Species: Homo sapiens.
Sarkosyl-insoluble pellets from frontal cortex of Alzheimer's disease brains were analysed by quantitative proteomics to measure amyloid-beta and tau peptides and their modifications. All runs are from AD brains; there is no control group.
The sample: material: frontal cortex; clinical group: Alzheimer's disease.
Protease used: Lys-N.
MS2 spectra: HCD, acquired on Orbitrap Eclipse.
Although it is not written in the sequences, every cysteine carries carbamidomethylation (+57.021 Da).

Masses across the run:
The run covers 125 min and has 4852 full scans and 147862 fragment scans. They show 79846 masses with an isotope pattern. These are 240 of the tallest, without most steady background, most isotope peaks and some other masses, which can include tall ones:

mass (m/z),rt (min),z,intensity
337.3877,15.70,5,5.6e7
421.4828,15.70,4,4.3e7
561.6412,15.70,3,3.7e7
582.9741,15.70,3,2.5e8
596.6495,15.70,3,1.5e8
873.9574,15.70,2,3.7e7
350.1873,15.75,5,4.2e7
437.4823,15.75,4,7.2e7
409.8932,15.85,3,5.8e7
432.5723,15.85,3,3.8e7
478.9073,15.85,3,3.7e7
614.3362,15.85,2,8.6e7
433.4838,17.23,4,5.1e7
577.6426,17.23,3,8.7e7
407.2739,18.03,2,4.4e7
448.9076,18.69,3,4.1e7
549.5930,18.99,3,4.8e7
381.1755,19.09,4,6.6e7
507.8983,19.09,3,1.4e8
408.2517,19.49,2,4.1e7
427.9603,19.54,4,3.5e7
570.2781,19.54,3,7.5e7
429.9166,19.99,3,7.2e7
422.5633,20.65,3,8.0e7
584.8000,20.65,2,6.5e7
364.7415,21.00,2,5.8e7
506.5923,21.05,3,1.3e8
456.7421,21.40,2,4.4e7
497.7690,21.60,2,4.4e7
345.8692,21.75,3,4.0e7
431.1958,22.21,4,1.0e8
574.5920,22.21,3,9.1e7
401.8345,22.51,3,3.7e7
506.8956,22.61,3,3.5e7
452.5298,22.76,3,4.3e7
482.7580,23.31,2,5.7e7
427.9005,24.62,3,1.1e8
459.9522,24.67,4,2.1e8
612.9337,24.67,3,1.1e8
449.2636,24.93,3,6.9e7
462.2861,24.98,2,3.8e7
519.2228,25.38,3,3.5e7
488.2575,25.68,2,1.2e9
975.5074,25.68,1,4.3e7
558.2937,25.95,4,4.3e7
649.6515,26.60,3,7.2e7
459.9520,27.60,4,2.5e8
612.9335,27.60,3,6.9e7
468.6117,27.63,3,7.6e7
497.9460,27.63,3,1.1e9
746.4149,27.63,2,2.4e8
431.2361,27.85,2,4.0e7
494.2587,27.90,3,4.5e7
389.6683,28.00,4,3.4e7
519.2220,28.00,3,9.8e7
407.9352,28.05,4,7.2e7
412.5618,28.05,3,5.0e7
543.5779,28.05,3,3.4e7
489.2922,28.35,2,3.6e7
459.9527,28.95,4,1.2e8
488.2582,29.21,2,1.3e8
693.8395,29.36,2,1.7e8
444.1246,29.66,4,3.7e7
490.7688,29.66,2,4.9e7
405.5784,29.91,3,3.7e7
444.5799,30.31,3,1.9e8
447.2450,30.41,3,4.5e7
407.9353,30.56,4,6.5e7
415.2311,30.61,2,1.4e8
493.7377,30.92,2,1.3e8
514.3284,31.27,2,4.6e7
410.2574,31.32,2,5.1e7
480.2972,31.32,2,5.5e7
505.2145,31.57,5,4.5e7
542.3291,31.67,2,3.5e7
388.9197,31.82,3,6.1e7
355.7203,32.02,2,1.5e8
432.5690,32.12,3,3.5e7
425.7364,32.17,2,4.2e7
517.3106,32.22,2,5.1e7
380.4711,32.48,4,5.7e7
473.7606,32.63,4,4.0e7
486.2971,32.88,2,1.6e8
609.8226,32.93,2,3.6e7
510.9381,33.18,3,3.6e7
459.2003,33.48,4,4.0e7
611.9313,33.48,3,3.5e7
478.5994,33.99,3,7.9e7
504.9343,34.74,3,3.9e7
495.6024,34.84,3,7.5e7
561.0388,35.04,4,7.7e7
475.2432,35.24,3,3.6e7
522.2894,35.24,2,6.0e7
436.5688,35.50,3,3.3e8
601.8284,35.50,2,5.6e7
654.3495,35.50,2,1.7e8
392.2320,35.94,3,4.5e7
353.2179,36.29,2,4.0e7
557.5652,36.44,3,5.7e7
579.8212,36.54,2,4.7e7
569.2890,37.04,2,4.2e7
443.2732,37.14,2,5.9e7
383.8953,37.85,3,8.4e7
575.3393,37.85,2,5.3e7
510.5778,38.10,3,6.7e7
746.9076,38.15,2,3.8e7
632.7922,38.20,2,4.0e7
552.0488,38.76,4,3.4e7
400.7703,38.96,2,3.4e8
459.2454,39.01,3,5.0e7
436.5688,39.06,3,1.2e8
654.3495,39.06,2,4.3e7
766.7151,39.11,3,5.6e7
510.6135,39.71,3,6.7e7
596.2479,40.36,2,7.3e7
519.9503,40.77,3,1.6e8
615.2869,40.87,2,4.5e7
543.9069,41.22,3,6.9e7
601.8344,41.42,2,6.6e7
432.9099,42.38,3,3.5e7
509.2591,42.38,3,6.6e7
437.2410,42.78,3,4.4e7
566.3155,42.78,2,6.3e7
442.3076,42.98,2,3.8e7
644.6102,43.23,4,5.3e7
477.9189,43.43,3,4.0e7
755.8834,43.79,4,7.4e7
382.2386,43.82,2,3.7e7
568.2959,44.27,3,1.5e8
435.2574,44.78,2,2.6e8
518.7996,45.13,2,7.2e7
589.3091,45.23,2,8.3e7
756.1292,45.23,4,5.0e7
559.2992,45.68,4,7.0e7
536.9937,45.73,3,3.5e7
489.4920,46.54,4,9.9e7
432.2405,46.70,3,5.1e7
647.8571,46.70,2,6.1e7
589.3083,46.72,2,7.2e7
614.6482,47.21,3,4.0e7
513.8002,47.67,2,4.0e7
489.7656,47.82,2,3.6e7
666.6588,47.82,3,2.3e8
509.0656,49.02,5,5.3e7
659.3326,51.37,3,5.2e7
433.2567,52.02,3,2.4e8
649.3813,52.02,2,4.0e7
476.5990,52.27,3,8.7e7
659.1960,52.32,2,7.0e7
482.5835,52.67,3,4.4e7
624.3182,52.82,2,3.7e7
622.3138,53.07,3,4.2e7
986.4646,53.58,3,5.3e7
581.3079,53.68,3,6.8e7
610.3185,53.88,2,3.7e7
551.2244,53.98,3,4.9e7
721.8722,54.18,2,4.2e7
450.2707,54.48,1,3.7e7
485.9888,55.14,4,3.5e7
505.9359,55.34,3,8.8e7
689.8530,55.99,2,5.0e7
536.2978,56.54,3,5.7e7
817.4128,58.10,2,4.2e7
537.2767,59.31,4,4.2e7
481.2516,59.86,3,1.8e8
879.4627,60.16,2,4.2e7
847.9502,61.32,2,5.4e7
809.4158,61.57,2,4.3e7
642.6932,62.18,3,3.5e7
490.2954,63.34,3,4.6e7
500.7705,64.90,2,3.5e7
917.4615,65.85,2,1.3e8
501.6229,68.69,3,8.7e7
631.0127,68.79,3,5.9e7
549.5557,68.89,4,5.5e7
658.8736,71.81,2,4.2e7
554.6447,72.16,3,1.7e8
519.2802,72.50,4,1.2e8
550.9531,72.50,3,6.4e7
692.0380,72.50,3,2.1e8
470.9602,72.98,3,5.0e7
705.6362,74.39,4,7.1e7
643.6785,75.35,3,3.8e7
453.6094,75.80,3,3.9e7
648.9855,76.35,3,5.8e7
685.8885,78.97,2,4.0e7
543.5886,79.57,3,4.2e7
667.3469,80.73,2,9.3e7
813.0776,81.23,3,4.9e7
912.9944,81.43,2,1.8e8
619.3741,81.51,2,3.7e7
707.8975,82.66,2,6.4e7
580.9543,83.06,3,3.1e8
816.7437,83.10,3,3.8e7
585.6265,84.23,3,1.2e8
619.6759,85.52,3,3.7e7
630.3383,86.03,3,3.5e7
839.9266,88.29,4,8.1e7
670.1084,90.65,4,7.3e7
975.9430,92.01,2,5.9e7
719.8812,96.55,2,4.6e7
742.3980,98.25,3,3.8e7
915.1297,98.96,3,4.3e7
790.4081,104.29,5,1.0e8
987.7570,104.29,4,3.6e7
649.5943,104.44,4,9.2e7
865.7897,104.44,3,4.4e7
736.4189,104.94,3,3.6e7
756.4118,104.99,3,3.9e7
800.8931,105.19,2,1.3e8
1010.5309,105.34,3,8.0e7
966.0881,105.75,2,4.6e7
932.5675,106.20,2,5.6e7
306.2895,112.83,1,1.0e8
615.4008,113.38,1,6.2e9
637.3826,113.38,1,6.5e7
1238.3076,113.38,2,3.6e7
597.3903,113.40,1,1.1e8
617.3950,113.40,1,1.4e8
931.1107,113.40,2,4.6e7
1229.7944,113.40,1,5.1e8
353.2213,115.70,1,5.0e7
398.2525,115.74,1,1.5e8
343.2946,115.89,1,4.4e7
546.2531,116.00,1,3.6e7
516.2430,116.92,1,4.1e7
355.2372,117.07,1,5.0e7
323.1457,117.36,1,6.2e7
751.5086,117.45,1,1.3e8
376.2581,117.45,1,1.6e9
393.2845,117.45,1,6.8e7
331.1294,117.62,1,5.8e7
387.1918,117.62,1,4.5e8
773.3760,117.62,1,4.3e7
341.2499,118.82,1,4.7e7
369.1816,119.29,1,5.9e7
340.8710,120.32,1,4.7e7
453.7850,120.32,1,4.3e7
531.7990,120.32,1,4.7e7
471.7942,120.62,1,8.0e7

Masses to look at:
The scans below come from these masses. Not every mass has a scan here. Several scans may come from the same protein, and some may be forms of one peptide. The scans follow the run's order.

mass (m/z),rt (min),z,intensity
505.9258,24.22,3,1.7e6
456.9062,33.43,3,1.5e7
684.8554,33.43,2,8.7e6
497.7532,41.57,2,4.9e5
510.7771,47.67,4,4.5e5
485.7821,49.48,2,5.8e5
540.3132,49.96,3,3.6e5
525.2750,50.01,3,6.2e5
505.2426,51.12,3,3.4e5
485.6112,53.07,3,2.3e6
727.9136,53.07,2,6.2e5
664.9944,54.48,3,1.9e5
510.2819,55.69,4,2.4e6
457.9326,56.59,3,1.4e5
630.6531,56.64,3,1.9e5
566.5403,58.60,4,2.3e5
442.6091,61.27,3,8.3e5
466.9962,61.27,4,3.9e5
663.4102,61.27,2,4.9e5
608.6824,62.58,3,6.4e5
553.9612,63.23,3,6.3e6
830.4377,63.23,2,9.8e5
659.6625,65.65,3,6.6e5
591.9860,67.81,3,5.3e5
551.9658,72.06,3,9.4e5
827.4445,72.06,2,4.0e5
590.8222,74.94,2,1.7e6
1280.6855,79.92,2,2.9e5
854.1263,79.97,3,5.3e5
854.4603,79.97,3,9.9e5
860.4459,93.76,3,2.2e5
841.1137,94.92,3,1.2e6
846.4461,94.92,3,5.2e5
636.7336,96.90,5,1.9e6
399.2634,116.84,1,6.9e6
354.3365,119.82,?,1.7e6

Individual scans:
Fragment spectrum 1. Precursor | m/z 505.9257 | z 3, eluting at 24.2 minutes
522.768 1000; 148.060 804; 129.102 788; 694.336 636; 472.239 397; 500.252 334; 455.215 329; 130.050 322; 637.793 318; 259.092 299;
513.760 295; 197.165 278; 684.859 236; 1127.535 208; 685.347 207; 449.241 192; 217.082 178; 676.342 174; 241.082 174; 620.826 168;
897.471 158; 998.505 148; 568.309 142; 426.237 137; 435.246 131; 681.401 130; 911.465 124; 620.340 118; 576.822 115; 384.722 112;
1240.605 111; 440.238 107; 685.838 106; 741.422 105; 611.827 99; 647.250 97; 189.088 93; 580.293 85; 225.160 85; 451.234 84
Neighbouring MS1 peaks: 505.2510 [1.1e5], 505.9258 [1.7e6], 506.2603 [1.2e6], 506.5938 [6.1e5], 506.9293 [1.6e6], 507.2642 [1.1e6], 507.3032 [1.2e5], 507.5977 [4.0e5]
Ions assigned: 148.060 (y1 +E); 647.250 (y6); 522.768 (y9++ +IRK); 637.793 (y11++ +DD); 694.336 (y12++ +I); 472.239 (b4); 741.422 (b6 +IR); 576.822 (b10++); 620.340 (b11++ +S); 684.859 (b12++ +E); 130.050 (y1-H2O); 259.092 (y2-H2O); 513.760 (y9-H2O++); 225.160 (b2-NH3); 455.215 (b4-NH3); 568.309 (b10-NH3++); 611.827 (b11-NH3++); 676.342 (b12-NH3++); 500.252 (precursor-NH3+++); 189.088 (int ES-CO); 217.082 (int ES)
First choice: KIDDIRKPGESEE
Certainty: almost certain
From: T-complex protein 1 subunit epsilon (CCT5, P48643)

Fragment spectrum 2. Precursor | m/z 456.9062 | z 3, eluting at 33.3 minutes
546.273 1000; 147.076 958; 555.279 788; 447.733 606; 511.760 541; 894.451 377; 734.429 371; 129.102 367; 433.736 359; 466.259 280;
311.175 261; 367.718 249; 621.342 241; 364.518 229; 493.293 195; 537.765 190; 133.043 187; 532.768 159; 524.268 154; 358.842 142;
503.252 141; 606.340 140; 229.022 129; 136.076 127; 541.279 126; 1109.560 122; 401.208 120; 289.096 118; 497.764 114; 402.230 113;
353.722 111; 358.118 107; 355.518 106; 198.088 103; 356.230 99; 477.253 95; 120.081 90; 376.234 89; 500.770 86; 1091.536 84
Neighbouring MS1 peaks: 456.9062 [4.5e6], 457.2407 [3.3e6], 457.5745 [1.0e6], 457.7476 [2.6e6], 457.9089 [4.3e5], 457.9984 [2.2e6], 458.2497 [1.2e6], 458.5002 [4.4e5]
Ions assigned: 147.076 (y2 +AG); 356.230 (b4); 493.293 (b5 +H); 621.342 (b6 +Q); 311.175 (b6++); 734.429 (b7 +L); 367.718 (b7++); 894.451 (b8 +C); 447.733 (b8++); 511.760 (b9++ +Q); 1109.560 (b10 +S); 555.279 (b10++); 120.081 (b3-H2O++); 503.252 (b9-NH3++); 1091.536 (b10-H2O); 546.273 (b10-H2O++); 289.096 (int CQ); 133.043 (immonium C(cam))
First choice: KGAVHQLCQSLAG
Certainty: almost certain
From: Dihydropteridine reductase (QDPR, P09417)

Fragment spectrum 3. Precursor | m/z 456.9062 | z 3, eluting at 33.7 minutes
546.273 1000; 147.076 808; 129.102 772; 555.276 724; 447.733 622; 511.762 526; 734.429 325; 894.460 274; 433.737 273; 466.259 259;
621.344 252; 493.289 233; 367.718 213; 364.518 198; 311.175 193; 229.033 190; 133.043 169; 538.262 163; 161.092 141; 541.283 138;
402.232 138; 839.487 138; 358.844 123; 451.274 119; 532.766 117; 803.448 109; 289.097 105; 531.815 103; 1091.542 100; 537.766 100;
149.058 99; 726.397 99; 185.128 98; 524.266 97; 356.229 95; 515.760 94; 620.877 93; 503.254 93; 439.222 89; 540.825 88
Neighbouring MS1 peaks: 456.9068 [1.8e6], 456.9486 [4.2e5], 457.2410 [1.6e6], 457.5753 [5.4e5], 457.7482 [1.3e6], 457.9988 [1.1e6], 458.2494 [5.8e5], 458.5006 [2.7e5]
The same precursor as scan 2 and at about the same time. The peaks in common include scan 2's b6++, b7, b7++, b8, b8++, b9++, b10++ and y2.
Ions assigned: 147.076 (y2 +AG); 356.229 (b4); 493.289 (b5 +H); 621.344 (b6 +Q); 311.175 (b6++); 734.429 (b7 +L); 367.718 (b7++); 894.460 (b8 +C); 447.733 (b8++); 511.762 (b9++ +Q); 555.276 (b10++ +S); 439.222 (b8-NH3++); 503.254 (b9-NH3++); 1091.542 (b10-H2O); 546.273 (b10-H2O++); 185.128 (int LA); 289.097 (int CQ); 133.043 (immonium C(cam))
First choice: KGAVHQLCQSLAG
Certainty: almost certain
From: Dihydropteridine reductase (QDPR, P09417)

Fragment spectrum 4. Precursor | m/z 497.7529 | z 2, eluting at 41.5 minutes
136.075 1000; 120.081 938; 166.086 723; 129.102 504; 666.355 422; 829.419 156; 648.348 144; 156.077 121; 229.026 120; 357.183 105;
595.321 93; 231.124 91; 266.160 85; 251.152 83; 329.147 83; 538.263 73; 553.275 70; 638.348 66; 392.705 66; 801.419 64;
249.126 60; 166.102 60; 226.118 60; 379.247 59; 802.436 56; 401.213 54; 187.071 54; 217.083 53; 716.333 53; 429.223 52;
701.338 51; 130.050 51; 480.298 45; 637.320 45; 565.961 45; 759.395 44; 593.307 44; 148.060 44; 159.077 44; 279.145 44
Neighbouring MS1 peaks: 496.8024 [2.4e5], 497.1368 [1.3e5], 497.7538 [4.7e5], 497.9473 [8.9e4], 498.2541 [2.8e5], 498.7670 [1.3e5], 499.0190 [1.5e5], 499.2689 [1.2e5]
Ions assigned: 166.086 (y1 +F); 329.147 (y2 +Y); 266.160 (b2 +KH); 379.247 (b3 +L); 480.298 (b4 +T); 595.321 (b5 +D); 666.355 (b6 +A); 829.419 (b7 +Y); 648.348 (b6-H2O); 801.419 (a7); 159.077 (int DA-CO); 187.071 (int DA); 217.083 (int TD); 251.152 (int HL); 120.081 (immonium F); 136.075 (immonium Y)
First choice: KHLTDAYF
Certainty: almost certain
From: Large ribosomal subunit protein eL6 (RPL6, Q02878)

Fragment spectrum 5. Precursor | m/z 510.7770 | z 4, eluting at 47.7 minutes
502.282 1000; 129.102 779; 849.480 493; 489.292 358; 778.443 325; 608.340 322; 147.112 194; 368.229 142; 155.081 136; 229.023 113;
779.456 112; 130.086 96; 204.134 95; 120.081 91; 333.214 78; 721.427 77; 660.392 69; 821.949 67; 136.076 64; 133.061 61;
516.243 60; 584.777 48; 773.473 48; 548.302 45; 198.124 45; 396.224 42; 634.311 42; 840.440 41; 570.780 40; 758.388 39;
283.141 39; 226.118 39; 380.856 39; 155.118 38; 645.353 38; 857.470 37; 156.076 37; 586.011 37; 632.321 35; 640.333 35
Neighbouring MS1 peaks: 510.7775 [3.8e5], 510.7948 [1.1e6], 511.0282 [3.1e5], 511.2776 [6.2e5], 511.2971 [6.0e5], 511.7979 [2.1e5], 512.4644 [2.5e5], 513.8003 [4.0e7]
Ions assigned: 147.112 (y1 +K); 204.134 (y2 +G); 660.392 (y6); 773.473 (y7 +I); 516.243 (b5); 584.777 (b10++); 634.311 (b11++ +V); 129.102 (y1-H2O); 130.086 (y1-NH3)
First choice: KGTNDMKQQHVIETLIGK
Certainty: highly likely
From: T-complex protein 1 subunit epsilon (CCT5, P48643)

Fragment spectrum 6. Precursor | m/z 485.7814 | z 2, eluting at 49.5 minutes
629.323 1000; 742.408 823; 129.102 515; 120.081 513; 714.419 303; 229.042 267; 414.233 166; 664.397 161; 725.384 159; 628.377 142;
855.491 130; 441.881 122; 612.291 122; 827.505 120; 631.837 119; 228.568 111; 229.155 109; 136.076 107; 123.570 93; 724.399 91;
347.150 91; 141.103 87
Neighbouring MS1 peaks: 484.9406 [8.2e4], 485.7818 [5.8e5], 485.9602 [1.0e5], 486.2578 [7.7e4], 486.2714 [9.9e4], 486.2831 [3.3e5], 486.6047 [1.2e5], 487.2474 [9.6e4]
Ions assigned: 229.155 (y2 +LP); 414.233 (b4); 629.323 (b6 +SQ); 742.408 (b7 +I); 855.491 (b8 +L); 612.291 (b6-NH3); 724.399 (b7-H2O); 725.384 (b7-NH3)
First choice: KAVDSQILP
Certainty: highly likely
From: Large ribosomal subunit protein eL6 (RPL6, Q02878)

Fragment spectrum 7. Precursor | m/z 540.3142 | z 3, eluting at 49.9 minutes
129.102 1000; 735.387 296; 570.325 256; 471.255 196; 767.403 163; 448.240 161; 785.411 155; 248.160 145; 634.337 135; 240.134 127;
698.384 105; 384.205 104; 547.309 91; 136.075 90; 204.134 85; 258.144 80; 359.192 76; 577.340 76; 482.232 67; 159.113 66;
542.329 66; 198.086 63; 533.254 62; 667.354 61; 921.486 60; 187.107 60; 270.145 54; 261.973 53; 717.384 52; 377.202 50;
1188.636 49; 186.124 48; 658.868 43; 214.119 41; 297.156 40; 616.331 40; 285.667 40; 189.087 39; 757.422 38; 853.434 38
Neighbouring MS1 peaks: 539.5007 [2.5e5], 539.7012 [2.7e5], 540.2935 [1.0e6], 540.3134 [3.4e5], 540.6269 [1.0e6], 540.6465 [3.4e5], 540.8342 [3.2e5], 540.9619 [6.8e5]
Ions assigned: 204.134 (y2 +KG); 577.340 (b10++); 658.868 (b11++ +Y); 186.124 (y2-H2O); 187.107 (y2-NH3); 136.075 (immonium Y)
First choice: KVNVSERLVQYVKG
Certainty: about even
From: Amine oxidase [flavin-containing] A (MAOA, P21397), if the peptide is right
Probable second peptide in the scan: KENVVQSVTSVAEKT, 3+, precursor 540.29. Ions: 248.160 (y2); 258.144 (b2); 377.202 (y3); 448.240 (y4); 471.255 (b4); 547.309 (y5); 570.325 (b5); 634.337 (y6); 698.384 (b6); 735.387 (y7); 785.411 (b7); 921.486 (y9)

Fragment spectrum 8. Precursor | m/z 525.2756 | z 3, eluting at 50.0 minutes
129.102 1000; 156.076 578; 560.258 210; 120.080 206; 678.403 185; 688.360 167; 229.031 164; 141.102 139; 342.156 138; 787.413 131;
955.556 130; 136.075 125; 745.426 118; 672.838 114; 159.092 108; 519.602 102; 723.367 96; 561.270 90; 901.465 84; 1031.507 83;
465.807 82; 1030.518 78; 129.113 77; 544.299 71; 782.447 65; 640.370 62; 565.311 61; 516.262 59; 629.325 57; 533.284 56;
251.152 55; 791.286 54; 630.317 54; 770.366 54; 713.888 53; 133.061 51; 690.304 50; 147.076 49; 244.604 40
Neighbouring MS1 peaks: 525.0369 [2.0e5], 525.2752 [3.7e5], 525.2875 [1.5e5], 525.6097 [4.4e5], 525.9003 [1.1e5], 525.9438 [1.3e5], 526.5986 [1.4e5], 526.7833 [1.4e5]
Ions assigned: 156.076 (y1 +H); 342.156 (y2 +W); 560.258 (y4 +FA); 688.360 (y5 +K); 787.413 (y6 +V); 901.465 (y7 +N); 1030.518 (y8 +E); 629.325 (y10++ +NL); 672.838 (y11++ +S); 723.367 (y12++ +T); 159.092 (b3++ +KTS); 544.299 (b5 +NL); 770.366 (b7-NH3); 519.602 (precursor-NH3+++); 533.284 (int KFAW); 120.080 (immonium F)
First choice: KTSNLENVKFAWH
Certainty: almost certain
From: Histamine N-methyltransferase (HNMT, P50135)

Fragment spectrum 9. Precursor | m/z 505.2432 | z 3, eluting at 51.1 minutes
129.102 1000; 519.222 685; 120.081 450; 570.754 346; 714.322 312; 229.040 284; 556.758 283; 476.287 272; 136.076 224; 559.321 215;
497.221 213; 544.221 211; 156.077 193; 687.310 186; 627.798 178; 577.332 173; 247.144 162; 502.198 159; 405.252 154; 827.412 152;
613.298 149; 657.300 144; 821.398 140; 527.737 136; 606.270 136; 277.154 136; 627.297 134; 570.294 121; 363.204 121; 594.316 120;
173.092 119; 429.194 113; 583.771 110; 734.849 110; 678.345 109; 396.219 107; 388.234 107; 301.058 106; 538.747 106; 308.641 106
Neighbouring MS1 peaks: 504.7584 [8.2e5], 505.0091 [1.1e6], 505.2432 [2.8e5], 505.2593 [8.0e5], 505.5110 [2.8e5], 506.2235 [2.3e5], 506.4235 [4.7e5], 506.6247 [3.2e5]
Ions assigned: 156.077 (y1 +H); 429.194 (y3 +CL); 544.221 (y4 +D); 657.300 (y5 +I); 714.322 (y6 +G); 827.412 (y7 +L); 519.222 (b4); 308.641 (b5++ +P); 687.310 (b6 +A); 502.198 (b4-NH3)
First choice: KEM(+15.99)NPALGIDCLH
Certainty: almost certain
From: T-complex protein 1 subunit epsilon (CCT5, P48643)

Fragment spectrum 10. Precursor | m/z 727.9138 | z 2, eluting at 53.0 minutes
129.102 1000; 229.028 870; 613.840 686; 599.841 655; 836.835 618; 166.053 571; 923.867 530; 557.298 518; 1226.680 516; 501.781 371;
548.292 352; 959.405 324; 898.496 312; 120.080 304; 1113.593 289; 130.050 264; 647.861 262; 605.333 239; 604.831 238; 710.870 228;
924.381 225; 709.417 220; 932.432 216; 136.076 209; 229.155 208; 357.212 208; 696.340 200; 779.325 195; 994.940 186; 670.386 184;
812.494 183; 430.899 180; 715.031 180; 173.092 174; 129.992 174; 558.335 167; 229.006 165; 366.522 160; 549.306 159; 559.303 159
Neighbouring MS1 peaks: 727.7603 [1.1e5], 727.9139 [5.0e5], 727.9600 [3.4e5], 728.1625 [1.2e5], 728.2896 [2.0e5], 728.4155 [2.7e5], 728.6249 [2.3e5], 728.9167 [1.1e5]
Compared with scan 6, the neutral mass is about 484.26 Da heavier. Recurring here: scan 6's y2. Shifted by that mass: scan 6's b4 to 898.496 (b8 here), b6 to 1113.593 (b10 here), b7 to 1226.680 (b11 here).
Ions assigned: 229.155 (y2 +LP); 357.212 (b3 +KID); 898.496 (b8); 1113.593 (b10 +SQ); 557.298 (b10++); 1226.680 (b11 +I); 613.840 (b11++); 670.386 (b12++ +L); 548.292 (b10-H2O++); 604.831 (b11-H2O++); 605.333 (b11-NH3++)
First choice: KIDQKAVDSQILP
Certainty: highly likely
From: Large ribosomal subunit protein eL6 (RPL6, Q02878)

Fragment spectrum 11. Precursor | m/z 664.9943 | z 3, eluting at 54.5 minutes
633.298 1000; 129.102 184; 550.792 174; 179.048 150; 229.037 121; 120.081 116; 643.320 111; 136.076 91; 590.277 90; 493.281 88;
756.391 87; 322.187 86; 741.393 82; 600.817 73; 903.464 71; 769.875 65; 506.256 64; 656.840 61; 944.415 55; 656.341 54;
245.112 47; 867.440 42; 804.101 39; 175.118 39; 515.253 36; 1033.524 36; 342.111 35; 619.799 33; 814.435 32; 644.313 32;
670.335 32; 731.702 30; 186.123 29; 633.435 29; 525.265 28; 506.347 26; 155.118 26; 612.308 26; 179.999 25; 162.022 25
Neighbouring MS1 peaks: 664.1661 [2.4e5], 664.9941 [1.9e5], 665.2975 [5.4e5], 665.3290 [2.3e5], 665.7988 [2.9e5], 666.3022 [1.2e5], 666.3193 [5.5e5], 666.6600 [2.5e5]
Ions assigned: 245.112 (y2 +PE); 515.253 (y5 +RGG); 643.320 (y6 +Q); 756.391 (y7 +I); 903.464 (y8 +F); 590.277 (y10++ +M(+15.99)E); 814.435 (b7); 120.081 (immonium F)
First choice: KLVSQEEM(+15.99)EFIQRGGPE
Certainty: highly likely
From: Alpha-ketoglutarate dehydrogenase component 4 (KGD4, P82909)

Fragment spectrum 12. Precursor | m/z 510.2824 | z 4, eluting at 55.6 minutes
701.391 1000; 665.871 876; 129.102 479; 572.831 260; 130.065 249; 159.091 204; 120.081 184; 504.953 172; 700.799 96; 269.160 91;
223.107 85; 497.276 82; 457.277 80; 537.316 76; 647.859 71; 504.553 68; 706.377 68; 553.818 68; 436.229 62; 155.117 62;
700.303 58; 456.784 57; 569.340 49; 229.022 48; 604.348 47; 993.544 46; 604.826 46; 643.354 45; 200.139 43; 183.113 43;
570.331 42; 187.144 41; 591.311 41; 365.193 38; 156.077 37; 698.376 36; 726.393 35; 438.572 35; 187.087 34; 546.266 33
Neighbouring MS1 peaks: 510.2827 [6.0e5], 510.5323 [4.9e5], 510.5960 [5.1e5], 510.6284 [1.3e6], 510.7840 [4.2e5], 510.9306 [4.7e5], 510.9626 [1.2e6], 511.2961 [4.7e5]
Ions assigned: 269.160 (y2 +HL); 569.340 (y5 +ATK); 993.544 (y9); 497.276 (y9++); 553.818 (y10++ +I); 604.348 (y11++ +T); 647.859 (y12++ +S); 698.376 (y13++ +T); 457.277 (b4); 643.354 (b5 +W); 120.081 (b2-H2O++); 726.393 (b6-H2O); 159.091 (immonium W)
First choice: KQSIWTSTISSHLATKHL
Certainty: highly likely
From: Dihydropteridine reductase (QDPR, P09417)

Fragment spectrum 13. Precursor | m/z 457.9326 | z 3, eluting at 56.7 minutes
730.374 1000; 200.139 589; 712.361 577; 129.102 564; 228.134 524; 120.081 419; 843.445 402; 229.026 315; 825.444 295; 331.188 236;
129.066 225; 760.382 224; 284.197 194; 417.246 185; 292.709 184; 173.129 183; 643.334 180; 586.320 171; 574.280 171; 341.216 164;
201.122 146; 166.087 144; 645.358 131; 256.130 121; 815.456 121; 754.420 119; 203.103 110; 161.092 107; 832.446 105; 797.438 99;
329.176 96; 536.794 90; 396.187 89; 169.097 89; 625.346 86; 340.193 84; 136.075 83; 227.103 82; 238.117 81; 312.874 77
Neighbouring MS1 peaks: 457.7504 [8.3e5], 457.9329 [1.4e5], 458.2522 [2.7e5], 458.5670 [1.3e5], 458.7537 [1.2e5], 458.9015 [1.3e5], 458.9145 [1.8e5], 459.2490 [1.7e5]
Ions assigned: 417.246 (y3 +ERL); 645.358 (y5 +DI); 760.382 (y6 +D); 129.102 (b2++ +KK); 825.444 (b7-NH3)
First choice: KKELIDDIERL
Certainty: highly likely
From: Cytohesin-3 (CYTH3, O43739)

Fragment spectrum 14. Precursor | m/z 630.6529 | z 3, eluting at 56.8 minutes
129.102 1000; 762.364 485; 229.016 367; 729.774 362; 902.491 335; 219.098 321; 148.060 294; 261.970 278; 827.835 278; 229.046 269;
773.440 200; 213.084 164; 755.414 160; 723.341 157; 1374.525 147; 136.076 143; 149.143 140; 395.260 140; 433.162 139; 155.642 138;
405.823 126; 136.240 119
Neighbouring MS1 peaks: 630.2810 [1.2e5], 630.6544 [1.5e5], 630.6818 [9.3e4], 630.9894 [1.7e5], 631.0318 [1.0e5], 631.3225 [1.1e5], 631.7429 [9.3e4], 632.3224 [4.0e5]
Ions assigned: 148.060 (y1 +E); 219.098 (y2 +A); 773.440 (y7); 902.491 (y8 +E); 762.364 (b8); 723.341 (b14++)
First choice: KTSAGTTDPEEATRLLAE
Certainty: highly likely
From: Ensconsin (MAP7, Q14244)

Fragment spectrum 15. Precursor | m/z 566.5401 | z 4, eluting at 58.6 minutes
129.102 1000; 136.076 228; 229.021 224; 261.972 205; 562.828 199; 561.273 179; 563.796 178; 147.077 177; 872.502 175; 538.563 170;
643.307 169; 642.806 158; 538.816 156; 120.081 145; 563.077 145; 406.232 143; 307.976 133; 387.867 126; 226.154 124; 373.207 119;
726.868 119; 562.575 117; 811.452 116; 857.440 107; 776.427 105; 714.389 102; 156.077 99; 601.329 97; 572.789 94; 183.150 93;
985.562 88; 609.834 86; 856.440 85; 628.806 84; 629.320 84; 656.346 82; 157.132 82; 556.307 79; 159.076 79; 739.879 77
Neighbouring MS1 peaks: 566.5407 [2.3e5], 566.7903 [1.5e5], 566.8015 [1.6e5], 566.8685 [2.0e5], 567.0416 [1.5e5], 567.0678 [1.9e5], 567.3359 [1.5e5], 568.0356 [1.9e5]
Ions assigned: 373.207 (y3 +PKE); 601.329 (y5 +EV); 714.389 (y6 +L); 811.452 (y7 +P); 406.232 (y7++); 561.273 (b10++); 642.806 (b11++ +Y); 120.081 (immonium F); 136.076 (immonium Y); 643.307 (b11++ 13C)
First choice: KSNCKPSTFAYPAPLEVPKE
Certainty: highly likely
From: 26S proteasome non-ATPase regulatory subunit 1 (PSMD1, Q99460)

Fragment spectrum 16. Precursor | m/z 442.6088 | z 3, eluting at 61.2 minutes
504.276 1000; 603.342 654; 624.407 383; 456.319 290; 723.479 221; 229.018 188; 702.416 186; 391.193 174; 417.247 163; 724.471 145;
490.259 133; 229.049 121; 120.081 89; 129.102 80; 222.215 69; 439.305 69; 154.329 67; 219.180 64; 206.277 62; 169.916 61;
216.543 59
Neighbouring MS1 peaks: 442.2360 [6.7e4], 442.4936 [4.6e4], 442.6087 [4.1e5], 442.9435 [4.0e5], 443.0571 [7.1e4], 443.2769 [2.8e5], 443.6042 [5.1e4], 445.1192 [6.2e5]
Ions assigned: 417.247 (y3 +ERL); 504.276 (y4 +S); 603.342 (y5 +V); 702.416 (y6 +V); 456.319 (b4); 624.407 (b6 +PA); 723.479 (b7 +V)
First choice: KLITPAVVSERL
Certainty: highly likely
From: Small ribosomal subunit protein eS25 (RPS25, P62851)

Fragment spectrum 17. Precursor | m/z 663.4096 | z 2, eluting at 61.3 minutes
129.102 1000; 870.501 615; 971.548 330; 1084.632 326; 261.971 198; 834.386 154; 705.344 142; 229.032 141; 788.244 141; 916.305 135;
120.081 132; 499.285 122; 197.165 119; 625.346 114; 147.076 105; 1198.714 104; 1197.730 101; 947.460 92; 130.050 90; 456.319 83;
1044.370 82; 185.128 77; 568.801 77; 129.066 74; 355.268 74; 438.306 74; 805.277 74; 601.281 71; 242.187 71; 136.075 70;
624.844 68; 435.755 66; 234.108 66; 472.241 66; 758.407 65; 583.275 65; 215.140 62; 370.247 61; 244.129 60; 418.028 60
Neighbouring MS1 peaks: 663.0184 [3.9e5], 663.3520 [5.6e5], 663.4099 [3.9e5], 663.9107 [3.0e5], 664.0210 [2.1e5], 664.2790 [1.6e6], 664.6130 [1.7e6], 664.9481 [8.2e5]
Ions assigned: 870.501 (y8); 435.755 (y8++); 971.548 (y9 +T); 1084.632 (y10 +I); 1197.730 (y11 +L); 242.187 (b2 +KL); 355.268 (b3 +I); 456.319 (b4 +T); 438.306 (b4-H2O)
First choice: KLITPAVVSERL
Certainty: highly likely
Next best: KIITPAITRVVD [less likely]
The evidence is split between these peptides.
From: Small ribosomal subunit protein eS25 (RPS25, P62851)

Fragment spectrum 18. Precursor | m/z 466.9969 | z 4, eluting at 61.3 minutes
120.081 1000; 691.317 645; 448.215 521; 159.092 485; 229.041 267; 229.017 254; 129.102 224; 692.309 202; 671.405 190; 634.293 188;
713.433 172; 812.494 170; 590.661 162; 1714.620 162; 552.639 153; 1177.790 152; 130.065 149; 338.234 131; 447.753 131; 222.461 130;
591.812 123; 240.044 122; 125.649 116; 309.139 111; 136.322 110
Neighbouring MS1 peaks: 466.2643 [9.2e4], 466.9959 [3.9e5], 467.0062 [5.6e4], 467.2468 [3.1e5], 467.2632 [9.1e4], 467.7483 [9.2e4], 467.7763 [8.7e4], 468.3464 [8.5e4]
Ions assigned: 448.215 (y4); 634.293 (y5 +W); 691.317 (y6 +G); 713.433 (b6); 812.494 (b7 +V); 309.139 (y5-NH3++); 120.081 (immonium F); 159.092 (immonium W)
First choice: KRLDVTVQSFGWSDRA
Certainty: highly likely
From: Protein FAM98A (FAM98A, Q8NCA5) (or a close relative)

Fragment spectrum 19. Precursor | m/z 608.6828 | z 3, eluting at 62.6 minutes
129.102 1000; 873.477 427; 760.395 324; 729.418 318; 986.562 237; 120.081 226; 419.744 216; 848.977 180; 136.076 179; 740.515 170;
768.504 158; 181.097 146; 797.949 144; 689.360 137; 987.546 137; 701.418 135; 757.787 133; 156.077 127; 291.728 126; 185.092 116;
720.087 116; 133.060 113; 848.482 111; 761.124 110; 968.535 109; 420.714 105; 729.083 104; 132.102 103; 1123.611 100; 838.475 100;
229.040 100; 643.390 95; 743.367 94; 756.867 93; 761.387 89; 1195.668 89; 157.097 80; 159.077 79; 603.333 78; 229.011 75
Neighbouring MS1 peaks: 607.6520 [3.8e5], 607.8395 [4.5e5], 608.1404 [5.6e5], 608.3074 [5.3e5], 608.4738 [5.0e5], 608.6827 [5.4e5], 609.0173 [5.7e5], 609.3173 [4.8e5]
Ions assigned: 689.360 (y6); 760.395 (y7 +A); 873.477 (y8 +L); 986.562 (y9 +L); 1123.611 (y10 +H); 797.949 (y15++); 848.482 (y16++ +T); 701.418 (b7); 838.475 (b8 +H); 419.744 (b8++); 743.367 (y7-NH3); 157.097 (b3-H2O++); 848.977 (y16++ 13C)
First choice: KTTISVAHLLAARQDLS
Certainty: highly likely
From: Protein FAM98A (FAM98A, Q8NCA5)

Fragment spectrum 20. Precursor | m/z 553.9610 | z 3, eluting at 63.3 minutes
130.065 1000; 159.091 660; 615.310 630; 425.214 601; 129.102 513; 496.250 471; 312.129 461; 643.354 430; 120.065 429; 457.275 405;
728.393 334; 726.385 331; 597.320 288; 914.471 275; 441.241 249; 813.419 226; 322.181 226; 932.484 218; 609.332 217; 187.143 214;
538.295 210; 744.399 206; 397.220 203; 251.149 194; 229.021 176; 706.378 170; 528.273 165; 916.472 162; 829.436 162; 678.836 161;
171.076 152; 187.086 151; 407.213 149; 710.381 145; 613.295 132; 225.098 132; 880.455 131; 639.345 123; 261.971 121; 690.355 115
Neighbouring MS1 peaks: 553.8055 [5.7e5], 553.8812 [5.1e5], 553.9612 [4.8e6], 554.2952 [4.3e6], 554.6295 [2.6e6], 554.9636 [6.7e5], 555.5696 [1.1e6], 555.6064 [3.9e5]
Against scan 12, the neutral mass is about 378.24 Da lighter. The peaks in common include that scan's b4 and b5. Moved by the same mass: scan 12's y9 to 615.310 (y6 here).
Ions assigned: 120.065 (y1 +T); 441.241 (y4 +HLA); 528.273 (y5 +S); 615.310 (y6 +S); 728.393 (y7 +I); 829.436 (y8 +T); 916.472 (y9 +S); 457.275 (b4); 643.354 (b5 +W); 322.181 (b5++); 744.399 (b6 +T); 932.484 (b8 +ST); 678.836 (b12++); 710.381 (y7-H2O); 726.385 (b6-H2O); 813.419 (b7-H2O); 407.213 (b7-H2O++); 914.471 (b8-H2O); 225.098 (int SH); 251.149 (int HL); 312.129 (int SSH); 425.214 (int ISSH); 159.091 (immonium W)
First choice: KQSIWTSTISSHLAT
Certainty: almost certain
From: Dihydropteridine reductase (QDPR, P09417)

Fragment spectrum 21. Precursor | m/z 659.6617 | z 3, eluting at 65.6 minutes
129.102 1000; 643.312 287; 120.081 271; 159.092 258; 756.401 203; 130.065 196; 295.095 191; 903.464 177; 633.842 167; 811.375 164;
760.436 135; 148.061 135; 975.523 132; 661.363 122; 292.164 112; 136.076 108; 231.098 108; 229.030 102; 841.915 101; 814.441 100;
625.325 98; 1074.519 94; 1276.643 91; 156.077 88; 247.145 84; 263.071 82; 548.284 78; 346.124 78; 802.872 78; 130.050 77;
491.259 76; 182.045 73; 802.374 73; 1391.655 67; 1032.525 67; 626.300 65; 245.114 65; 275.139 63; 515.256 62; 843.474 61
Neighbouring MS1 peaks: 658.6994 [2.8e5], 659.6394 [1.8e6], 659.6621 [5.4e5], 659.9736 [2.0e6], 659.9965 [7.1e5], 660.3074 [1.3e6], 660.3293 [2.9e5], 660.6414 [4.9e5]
Relative to scan 11, the neutral mass is about 16.00 Da lighter. Shared peaks include that scan's b7, y2, y5, y6, y7 and y8.
Ions assigned: 148.061 (y1 +E); 245.114 (y2 +P); 515.256 (y5 +RGG); 643.312 (y6 +Q); 756.401 (y7 +I); 903.464 (y8 +F); 1032.525 (y9 +E); 814.441 (b7); 1074.519 (b9 +ME); 130.050 (y1-H2O); 626.300 (y6-NH3); 120.081 (immonium F)
First choice: KLVSQEEMEFIQRGGPE
Certainty: almost certain
From: Alpha-ketoglutarate dehydrogenase component 4 (KGD4, P82909)

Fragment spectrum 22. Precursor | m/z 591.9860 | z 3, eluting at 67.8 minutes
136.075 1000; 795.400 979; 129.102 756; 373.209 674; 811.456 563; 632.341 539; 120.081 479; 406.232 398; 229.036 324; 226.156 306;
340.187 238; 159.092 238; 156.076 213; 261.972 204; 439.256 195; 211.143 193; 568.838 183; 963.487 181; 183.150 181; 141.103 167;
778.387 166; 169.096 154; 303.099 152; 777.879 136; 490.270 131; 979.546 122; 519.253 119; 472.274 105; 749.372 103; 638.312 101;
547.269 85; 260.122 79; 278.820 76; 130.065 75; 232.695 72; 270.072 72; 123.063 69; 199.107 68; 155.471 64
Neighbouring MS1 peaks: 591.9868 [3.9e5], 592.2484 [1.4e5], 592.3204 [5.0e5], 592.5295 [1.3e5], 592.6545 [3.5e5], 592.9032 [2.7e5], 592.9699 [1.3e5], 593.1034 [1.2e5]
Relative to scan 15, this peptide measures about 489.20 Da lighter. Shared peaks include scan 15's y3, y7 and y7++.
Ions assigned: 373.209 (y3 +PKE); 472.274 (y4 +V); 811.456 (y7 +PLE); 406.232 (y7++); 979.546 (y9 +PA); 490.270 (y9++); 226.156 (b2 +KP); 632.341 (b6); 795.400 (b7 +Y); 963.487 (b9 +PA); 199.107 (b4-NH3++); 778.387 (b7-NH3); 141.103 (int PA-CO); 169.096 (int PA); 183.150 (int PL-CO); 211.143 (int PL); 340.187 (int PLE); 439.256 (int PLEV); 120.081 (immonium F); 136.075 (immonium Y)
First choice: KPSTFAYPAPLEVPKE
Certainty: highly likely
From: 26S proteasome non-ATPase regulatory subunit 1 (PSMD1, Q99460)

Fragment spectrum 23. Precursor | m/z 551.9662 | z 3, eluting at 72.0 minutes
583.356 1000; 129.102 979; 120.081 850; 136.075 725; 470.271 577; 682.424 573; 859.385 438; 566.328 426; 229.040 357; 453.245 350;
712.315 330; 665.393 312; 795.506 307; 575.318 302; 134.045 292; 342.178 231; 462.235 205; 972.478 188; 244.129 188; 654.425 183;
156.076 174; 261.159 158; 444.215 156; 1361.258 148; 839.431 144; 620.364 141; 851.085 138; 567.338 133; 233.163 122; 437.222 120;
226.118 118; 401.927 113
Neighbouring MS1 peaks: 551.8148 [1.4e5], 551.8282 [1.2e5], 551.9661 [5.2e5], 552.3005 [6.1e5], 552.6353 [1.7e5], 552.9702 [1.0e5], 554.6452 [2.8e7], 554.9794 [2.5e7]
Ions assigned: 134.045 (y1 +D); 712.315 (y6); 859.385 (y7 +F); 972.478 (y8 +L); 470.271 (b4); 583.356 (b5 +L); 682.424 (b6 +V); 795.506 (b7 +L); 453.245 (b4-NH3); 566.328 (b5-NH3); 665.393 (b6-NH3); 620.364 (b11-NH3++); 654.425 (a6); 233.163 (int LF-CO); 244.129 (int DK); 261.159 (int LF); 342.178 (int LNN); 462.235 (int FDKA); 120.081 (immonium F); 136.075 (immonium Y)
First choice: KLNNLVLFDKATYD
Certainty: highly likely
From: Small ribosomal subunit protein eS25 (RPS25, P62851)

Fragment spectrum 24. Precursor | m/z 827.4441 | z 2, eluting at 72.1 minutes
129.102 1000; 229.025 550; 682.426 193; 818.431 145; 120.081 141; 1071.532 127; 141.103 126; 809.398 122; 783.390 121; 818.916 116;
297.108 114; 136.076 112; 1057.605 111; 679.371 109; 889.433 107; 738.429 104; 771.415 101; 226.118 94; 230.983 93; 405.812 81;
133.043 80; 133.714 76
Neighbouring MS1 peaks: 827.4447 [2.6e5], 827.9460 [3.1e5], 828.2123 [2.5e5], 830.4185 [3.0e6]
Ions assigned: 297.108 (y2 +YD); 1071.532 (y9); 682.426 (b6); 1057.605 (b9 +LFD); 818.431 (precursor-H2O++); 818.916 (precursor-NH3++); 120.081 (immonium F); 136.076 (immonium Y)
First choice: KLNNLVLFDKATYD
Certainty: highly likely
From: Small ribosomal subunit protein eS25 (RPS25, P62851)

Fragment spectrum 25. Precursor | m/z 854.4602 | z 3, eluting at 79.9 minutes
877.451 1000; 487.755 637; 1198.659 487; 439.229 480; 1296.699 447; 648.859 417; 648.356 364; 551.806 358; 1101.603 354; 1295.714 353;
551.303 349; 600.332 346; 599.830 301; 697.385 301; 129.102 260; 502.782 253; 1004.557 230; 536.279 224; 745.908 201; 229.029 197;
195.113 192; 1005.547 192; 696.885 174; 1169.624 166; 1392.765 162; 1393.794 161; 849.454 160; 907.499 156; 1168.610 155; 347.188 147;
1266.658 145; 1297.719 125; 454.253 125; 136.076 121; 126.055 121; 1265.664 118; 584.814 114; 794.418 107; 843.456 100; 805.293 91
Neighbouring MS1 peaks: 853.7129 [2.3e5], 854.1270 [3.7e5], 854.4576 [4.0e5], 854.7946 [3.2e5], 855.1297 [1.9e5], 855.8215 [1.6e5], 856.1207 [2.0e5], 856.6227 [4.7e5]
Ions assigned: no assignments
First choice: not identified

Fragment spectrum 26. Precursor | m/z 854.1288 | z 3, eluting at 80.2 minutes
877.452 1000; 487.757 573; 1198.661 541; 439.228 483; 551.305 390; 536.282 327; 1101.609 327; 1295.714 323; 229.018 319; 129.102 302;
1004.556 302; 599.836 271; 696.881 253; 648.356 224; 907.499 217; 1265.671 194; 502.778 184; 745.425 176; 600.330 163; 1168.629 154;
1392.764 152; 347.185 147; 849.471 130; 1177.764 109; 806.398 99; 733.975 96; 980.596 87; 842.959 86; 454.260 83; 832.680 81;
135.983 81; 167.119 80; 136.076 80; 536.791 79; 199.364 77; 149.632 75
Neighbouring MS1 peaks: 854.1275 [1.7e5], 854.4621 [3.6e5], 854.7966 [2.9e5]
Ions assigned: 907.499 (y9); 454.260 (y9++); 1004.556 (y10 +P); 502.778 (y10++); 1101.609 (y11 +P); 551.305 (y11++); 1198.661 (y12 +P); 599.836 (y12++); 1295.714 (y13 +P); 648.356 (y13++); 1392.764 (y14 +P); 696.881 (y14++); 745.425 (y15++ +P); 877.452 (b9); 439.228 (b9++); 487.757 (b10++ +P); 536.282 (b11++ +P); 1168.629 (b12 +P); 1265.671 (b13 +P)
First choice: (+42.01)-AAPEPARAAPPPPPPPPPPPGADRVV
Certainty: highly likely
From: Serine/threonine-protein phosphatase 2B catalytic subunit beta isoform (PPP3CB, P16298)

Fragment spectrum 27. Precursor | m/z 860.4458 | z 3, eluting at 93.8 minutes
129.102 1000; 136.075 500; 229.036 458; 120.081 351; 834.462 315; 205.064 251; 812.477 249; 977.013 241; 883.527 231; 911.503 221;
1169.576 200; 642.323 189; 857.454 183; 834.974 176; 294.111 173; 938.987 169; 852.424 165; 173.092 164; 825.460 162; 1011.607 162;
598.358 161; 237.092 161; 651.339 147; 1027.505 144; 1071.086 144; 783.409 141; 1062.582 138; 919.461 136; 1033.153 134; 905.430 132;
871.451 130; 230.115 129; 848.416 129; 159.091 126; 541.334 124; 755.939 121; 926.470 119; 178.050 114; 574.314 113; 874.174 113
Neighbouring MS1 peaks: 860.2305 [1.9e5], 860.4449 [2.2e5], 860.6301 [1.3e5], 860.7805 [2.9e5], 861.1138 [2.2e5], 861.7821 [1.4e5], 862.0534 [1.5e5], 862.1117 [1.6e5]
Ions assigned: 237.092 (y2 +M(+15.99)A); 294.111 (y3 +G); 598.358 (b6); 812.477 (b8 +TL); 883.527 (b9 +A); 834.462 (b18++); 911.503 (b20++ +PG); 977.013 (b21++ +M); 173.092 (y2-CH4SO); 230.115 (y3-CH4SO); 825.460 (b18-H2O++); 136.075 (immonium Y)
First choice: KEGGLLTLAGAKAALDGTPGMIGYGM(+15.99)A
Certainty: highly likely
From: Dihydropteridine reductase (QDPR, P09417)

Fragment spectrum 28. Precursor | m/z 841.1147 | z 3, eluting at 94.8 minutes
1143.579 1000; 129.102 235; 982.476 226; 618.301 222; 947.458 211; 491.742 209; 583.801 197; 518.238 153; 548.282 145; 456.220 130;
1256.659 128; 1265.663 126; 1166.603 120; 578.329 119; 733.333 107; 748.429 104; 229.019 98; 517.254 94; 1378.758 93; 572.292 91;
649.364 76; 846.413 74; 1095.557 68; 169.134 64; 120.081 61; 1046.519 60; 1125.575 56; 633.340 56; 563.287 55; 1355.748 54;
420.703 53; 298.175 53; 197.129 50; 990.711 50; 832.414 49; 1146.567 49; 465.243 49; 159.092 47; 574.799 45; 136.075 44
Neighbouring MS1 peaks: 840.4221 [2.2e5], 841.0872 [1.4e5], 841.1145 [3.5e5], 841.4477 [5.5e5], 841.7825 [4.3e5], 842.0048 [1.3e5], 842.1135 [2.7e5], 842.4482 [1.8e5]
Ions assigned: 517.254 (y4); 618.301 (y5 +T); 733.333 (y6 +D); 846.413 (y7 +L); 947.458 (y8 +T); 1046.519 (y9 +V); 1143.579 (y10 +P); 572.292 (y10++); 1256.659 (y11 +L); 1355.748 (y12 +V); 518.238 (b5); 420.703 (b9++); 456.220 (b10++ +A); 982.476 (b11 +A); 491.742 (b11++); 1095.557 (b12 +I); 548.282 (b12++); 1166.603 (b13 +A); 583.801 (b13++); 1265.663 (b14 +V); 633.340 (b14++); 1378.758 (b15 +L); 1125.575 (y10-H2O); 563.287 (y10-H2O++); 574.799 (b13-H2O++); 169.134 (int PV-CO); 197.129 (int PV); 298.175 (int PVT); 465.243 (int PPGAAA)
First choice: KNSGMPPGAAAIAVLPVTLDTPMNR
Certainty: almost certain
From: Dihydropteridine reductase (QDPR, P09417)

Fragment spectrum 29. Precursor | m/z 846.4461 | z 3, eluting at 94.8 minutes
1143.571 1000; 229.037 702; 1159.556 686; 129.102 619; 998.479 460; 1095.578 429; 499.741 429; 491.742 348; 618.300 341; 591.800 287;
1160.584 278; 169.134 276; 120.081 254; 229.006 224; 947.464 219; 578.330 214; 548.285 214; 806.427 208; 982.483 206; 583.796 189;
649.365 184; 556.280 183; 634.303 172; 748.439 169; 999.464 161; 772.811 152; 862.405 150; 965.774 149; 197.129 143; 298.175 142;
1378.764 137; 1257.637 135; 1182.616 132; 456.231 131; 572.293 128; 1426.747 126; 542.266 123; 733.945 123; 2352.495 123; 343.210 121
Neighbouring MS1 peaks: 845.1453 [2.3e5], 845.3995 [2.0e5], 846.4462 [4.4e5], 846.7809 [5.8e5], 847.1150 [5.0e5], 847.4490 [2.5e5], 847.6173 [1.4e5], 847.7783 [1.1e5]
Against scan 28, the neutral mass is about 15.99 Da heavier. The peaks in common include that scan's y5, y8, y10 and y10++. Shifted by that mass, divided by the ion's charge: scan 28's b11 to 998.479, b11++ to 499.741, b12++ to 556.280, b13 to 1182.616, b13++ to 591.800.
Ions assigned: 618.300 (y5); 947.464 (y8 +TLD); 1143.571 (y10 +PV); 572.293 (y10++); 1426.747 (y13 +AVL); 998.479 (b11); 499.741 (b11++); 556.280 (b12++ +I); 1182.616 (b13 +A); 591.800 (b13++); 1095.578 (y22-H2O++); 298.175 (int PVT)
First choice: KNSGM(+15.99)PPGAAAIAVLPVTLDTPMNR
Certainty: more likely than not
Next best: KNSGMPPGAAAIAVLPVTLDTPM(+15.99)NR [less likely]
Positional isomers that this scan does not fully resolve.
From: Dihydropteridine reductase (QDPR, P09417)

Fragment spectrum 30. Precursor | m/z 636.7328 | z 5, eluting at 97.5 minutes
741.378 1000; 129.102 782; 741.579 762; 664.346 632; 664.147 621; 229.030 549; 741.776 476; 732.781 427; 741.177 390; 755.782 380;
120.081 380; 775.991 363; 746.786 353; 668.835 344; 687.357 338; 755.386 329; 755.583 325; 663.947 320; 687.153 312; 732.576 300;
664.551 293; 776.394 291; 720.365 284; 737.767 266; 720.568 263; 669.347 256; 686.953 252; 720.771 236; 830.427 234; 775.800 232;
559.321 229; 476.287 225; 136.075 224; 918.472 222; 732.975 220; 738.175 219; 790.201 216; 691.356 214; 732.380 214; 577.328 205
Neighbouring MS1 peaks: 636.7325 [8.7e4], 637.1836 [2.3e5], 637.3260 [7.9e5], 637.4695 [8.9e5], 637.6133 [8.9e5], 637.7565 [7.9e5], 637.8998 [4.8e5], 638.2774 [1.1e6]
Ions assigned: 559.321 (y4); 732.380 (y12++); 129.102 (b2++ +KK); 830.427 (b8-NH3); 136.075 (immonium Y)
First choice: KKPMGPAHWEKIEAINQAIAN(+0.98)EYEVRR
Certainty: less likely
Next best: KKPMGPAHWEKIEAIN(+0.98)QAIANEYEVRR [less likely]; SWRETLLDSRVM(+15.99)ELFFTVHRKIRED [less likely]
From: Protein FAM98A (FAM98A, Q8NCA5), if the peptide is right

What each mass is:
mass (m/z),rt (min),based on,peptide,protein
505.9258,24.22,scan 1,KIDDIRKPGESEE,CCT5
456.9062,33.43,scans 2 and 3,KGAVHQLCQSLAG,QDPR
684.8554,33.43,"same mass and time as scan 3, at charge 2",KGAVHQLCQSLAG,QDPR
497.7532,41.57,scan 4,KHLTDAYF,RPL6
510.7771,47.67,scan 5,KGTNDMKQQHVIETLIGK,CCT5
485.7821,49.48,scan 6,KAVDSQILP,RPL6
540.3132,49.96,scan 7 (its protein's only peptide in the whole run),KVNVSERLVQYVKG (uncertain),"MAOA, if the peptide is right (rests on one peptide)"
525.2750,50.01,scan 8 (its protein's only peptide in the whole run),KTSNLENVKFAWH,HNMT (rests on one peptide)
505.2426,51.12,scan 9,KEM(+15.99)NPALGIDCLH,CCT5
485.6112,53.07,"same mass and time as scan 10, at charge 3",KIDQKAVDSQILP,RPL6
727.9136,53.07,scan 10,KIDQKAVDSQILP,RPL6
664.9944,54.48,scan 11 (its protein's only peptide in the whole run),KLVSQEEM(+15.99)EFIQRGGPE,KGD4 (rests on one peptide)
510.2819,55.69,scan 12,KQSIWTSTISSHLATKHL,QDPR
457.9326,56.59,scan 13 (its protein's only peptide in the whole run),KKELIDDIERL,CYTH3 (rests on one peptide)
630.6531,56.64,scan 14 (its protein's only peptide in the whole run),KTSAGTTDPEEATRLLAE,MAP7 (rests on one peptide)
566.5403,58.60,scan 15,KSNCKPSTFAYPAPLEVPKE,PSMD1
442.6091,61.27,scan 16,KLITPAVVSERL,RPS25
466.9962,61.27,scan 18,KRLDVTVQSFGWSDRA,FAM98A (or a close relative)
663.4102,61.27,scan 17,KLITPAVVSERL,RPS25
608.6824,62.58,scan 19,KTTISVAHLLAARQDLS,FAM98A
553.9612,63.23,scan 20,KQSIWTSTISSHLAT,QDPR
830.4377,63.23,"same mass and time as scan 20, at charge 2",KQSIWTSTISSHLAT,QDPR
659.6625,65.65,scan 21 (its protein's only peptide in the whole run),KLVSQEEMEFIQRGGPE,KGD4 (rests on one peptide)
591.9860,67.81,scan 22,KPSTFAYPAPLEVPKE,PSMD1
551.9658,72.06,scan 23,KLNNLVLFDKATYD,RPS25
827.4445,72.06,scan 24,KLNNLVLFDKATYD,RPS25
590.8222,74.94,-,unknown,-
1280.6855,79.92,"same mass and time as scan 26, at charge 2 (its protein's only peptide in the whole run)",(+42.01)-AAPEPARAAPPPPPPPPPPPGADRVV,PPP3CB (rests on one peptide)
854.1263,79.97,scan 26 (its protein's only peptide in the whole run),(+42.01)-AAPEPARAAPPPPPPPPPPPGADRVV,PPP3CB (rests on one peptide)
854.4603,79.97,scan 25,unknown,-
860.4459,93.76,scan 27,KEGGLLTLAGAKAALDGTPGMIGYGM(+15.99)A,QDPR
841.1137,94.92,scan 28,KNSGMPPGAAAIAVLPVTLDTPMNR,QDPR
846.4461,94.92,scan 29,KNSGM(+15.99)PPGAAAIAVLPVTLDTPMNR (site uncertain),QDPR
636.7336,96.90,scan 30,KKPMGPAHWEKIEAINQAIAN(+0.98)EYEVRR (only a guess),"FAM98A, if the peptide is right"
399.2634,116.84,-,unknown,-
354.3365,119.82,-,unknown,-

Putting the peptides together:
- Scans 1, 5 and 9: 3 peptides of T-complex protein 1 subunit epsilon (CCT5, P48643). These scans cover residues 483-513 and 529-541 of its 541 residues.
- Scans 2, 3, 12, 20, 27, 28 and 29: 5 peptides of Dihydropteridine reductase (QDPR, P09417). These scans cover residues 109-191 of its 244 residues.
- Scans 4, 6 and 10: 3 peptides of Large ribosomal subunit protein eL6 (RPL6, Q02878). These scans cover residues 210-217 and 247-259 of its 288 residues.
- Scans 15 and 22: 2 peptides of 26S proteasome non-ATPase regulatory subunit 1 (PSMD1, Q99460). These scans cover residues 803-822 of its 953 residues.
- Scans 16, 17, 23 and 24: 2 peptides of Small ribosomal subunit protein eS25 (RPS25, P62851). These scans cover residues 43-56 and 66-77 of its 125 residues.
- Scans 18 and 19: 2 peptides of Protein FAM98A (FAM98A, Q8NCA5). These scans cover residues 224-239 and 260-276 of its 518 residues. 1 of the peptides could also come from a close relative. Scan 30 may belong here too.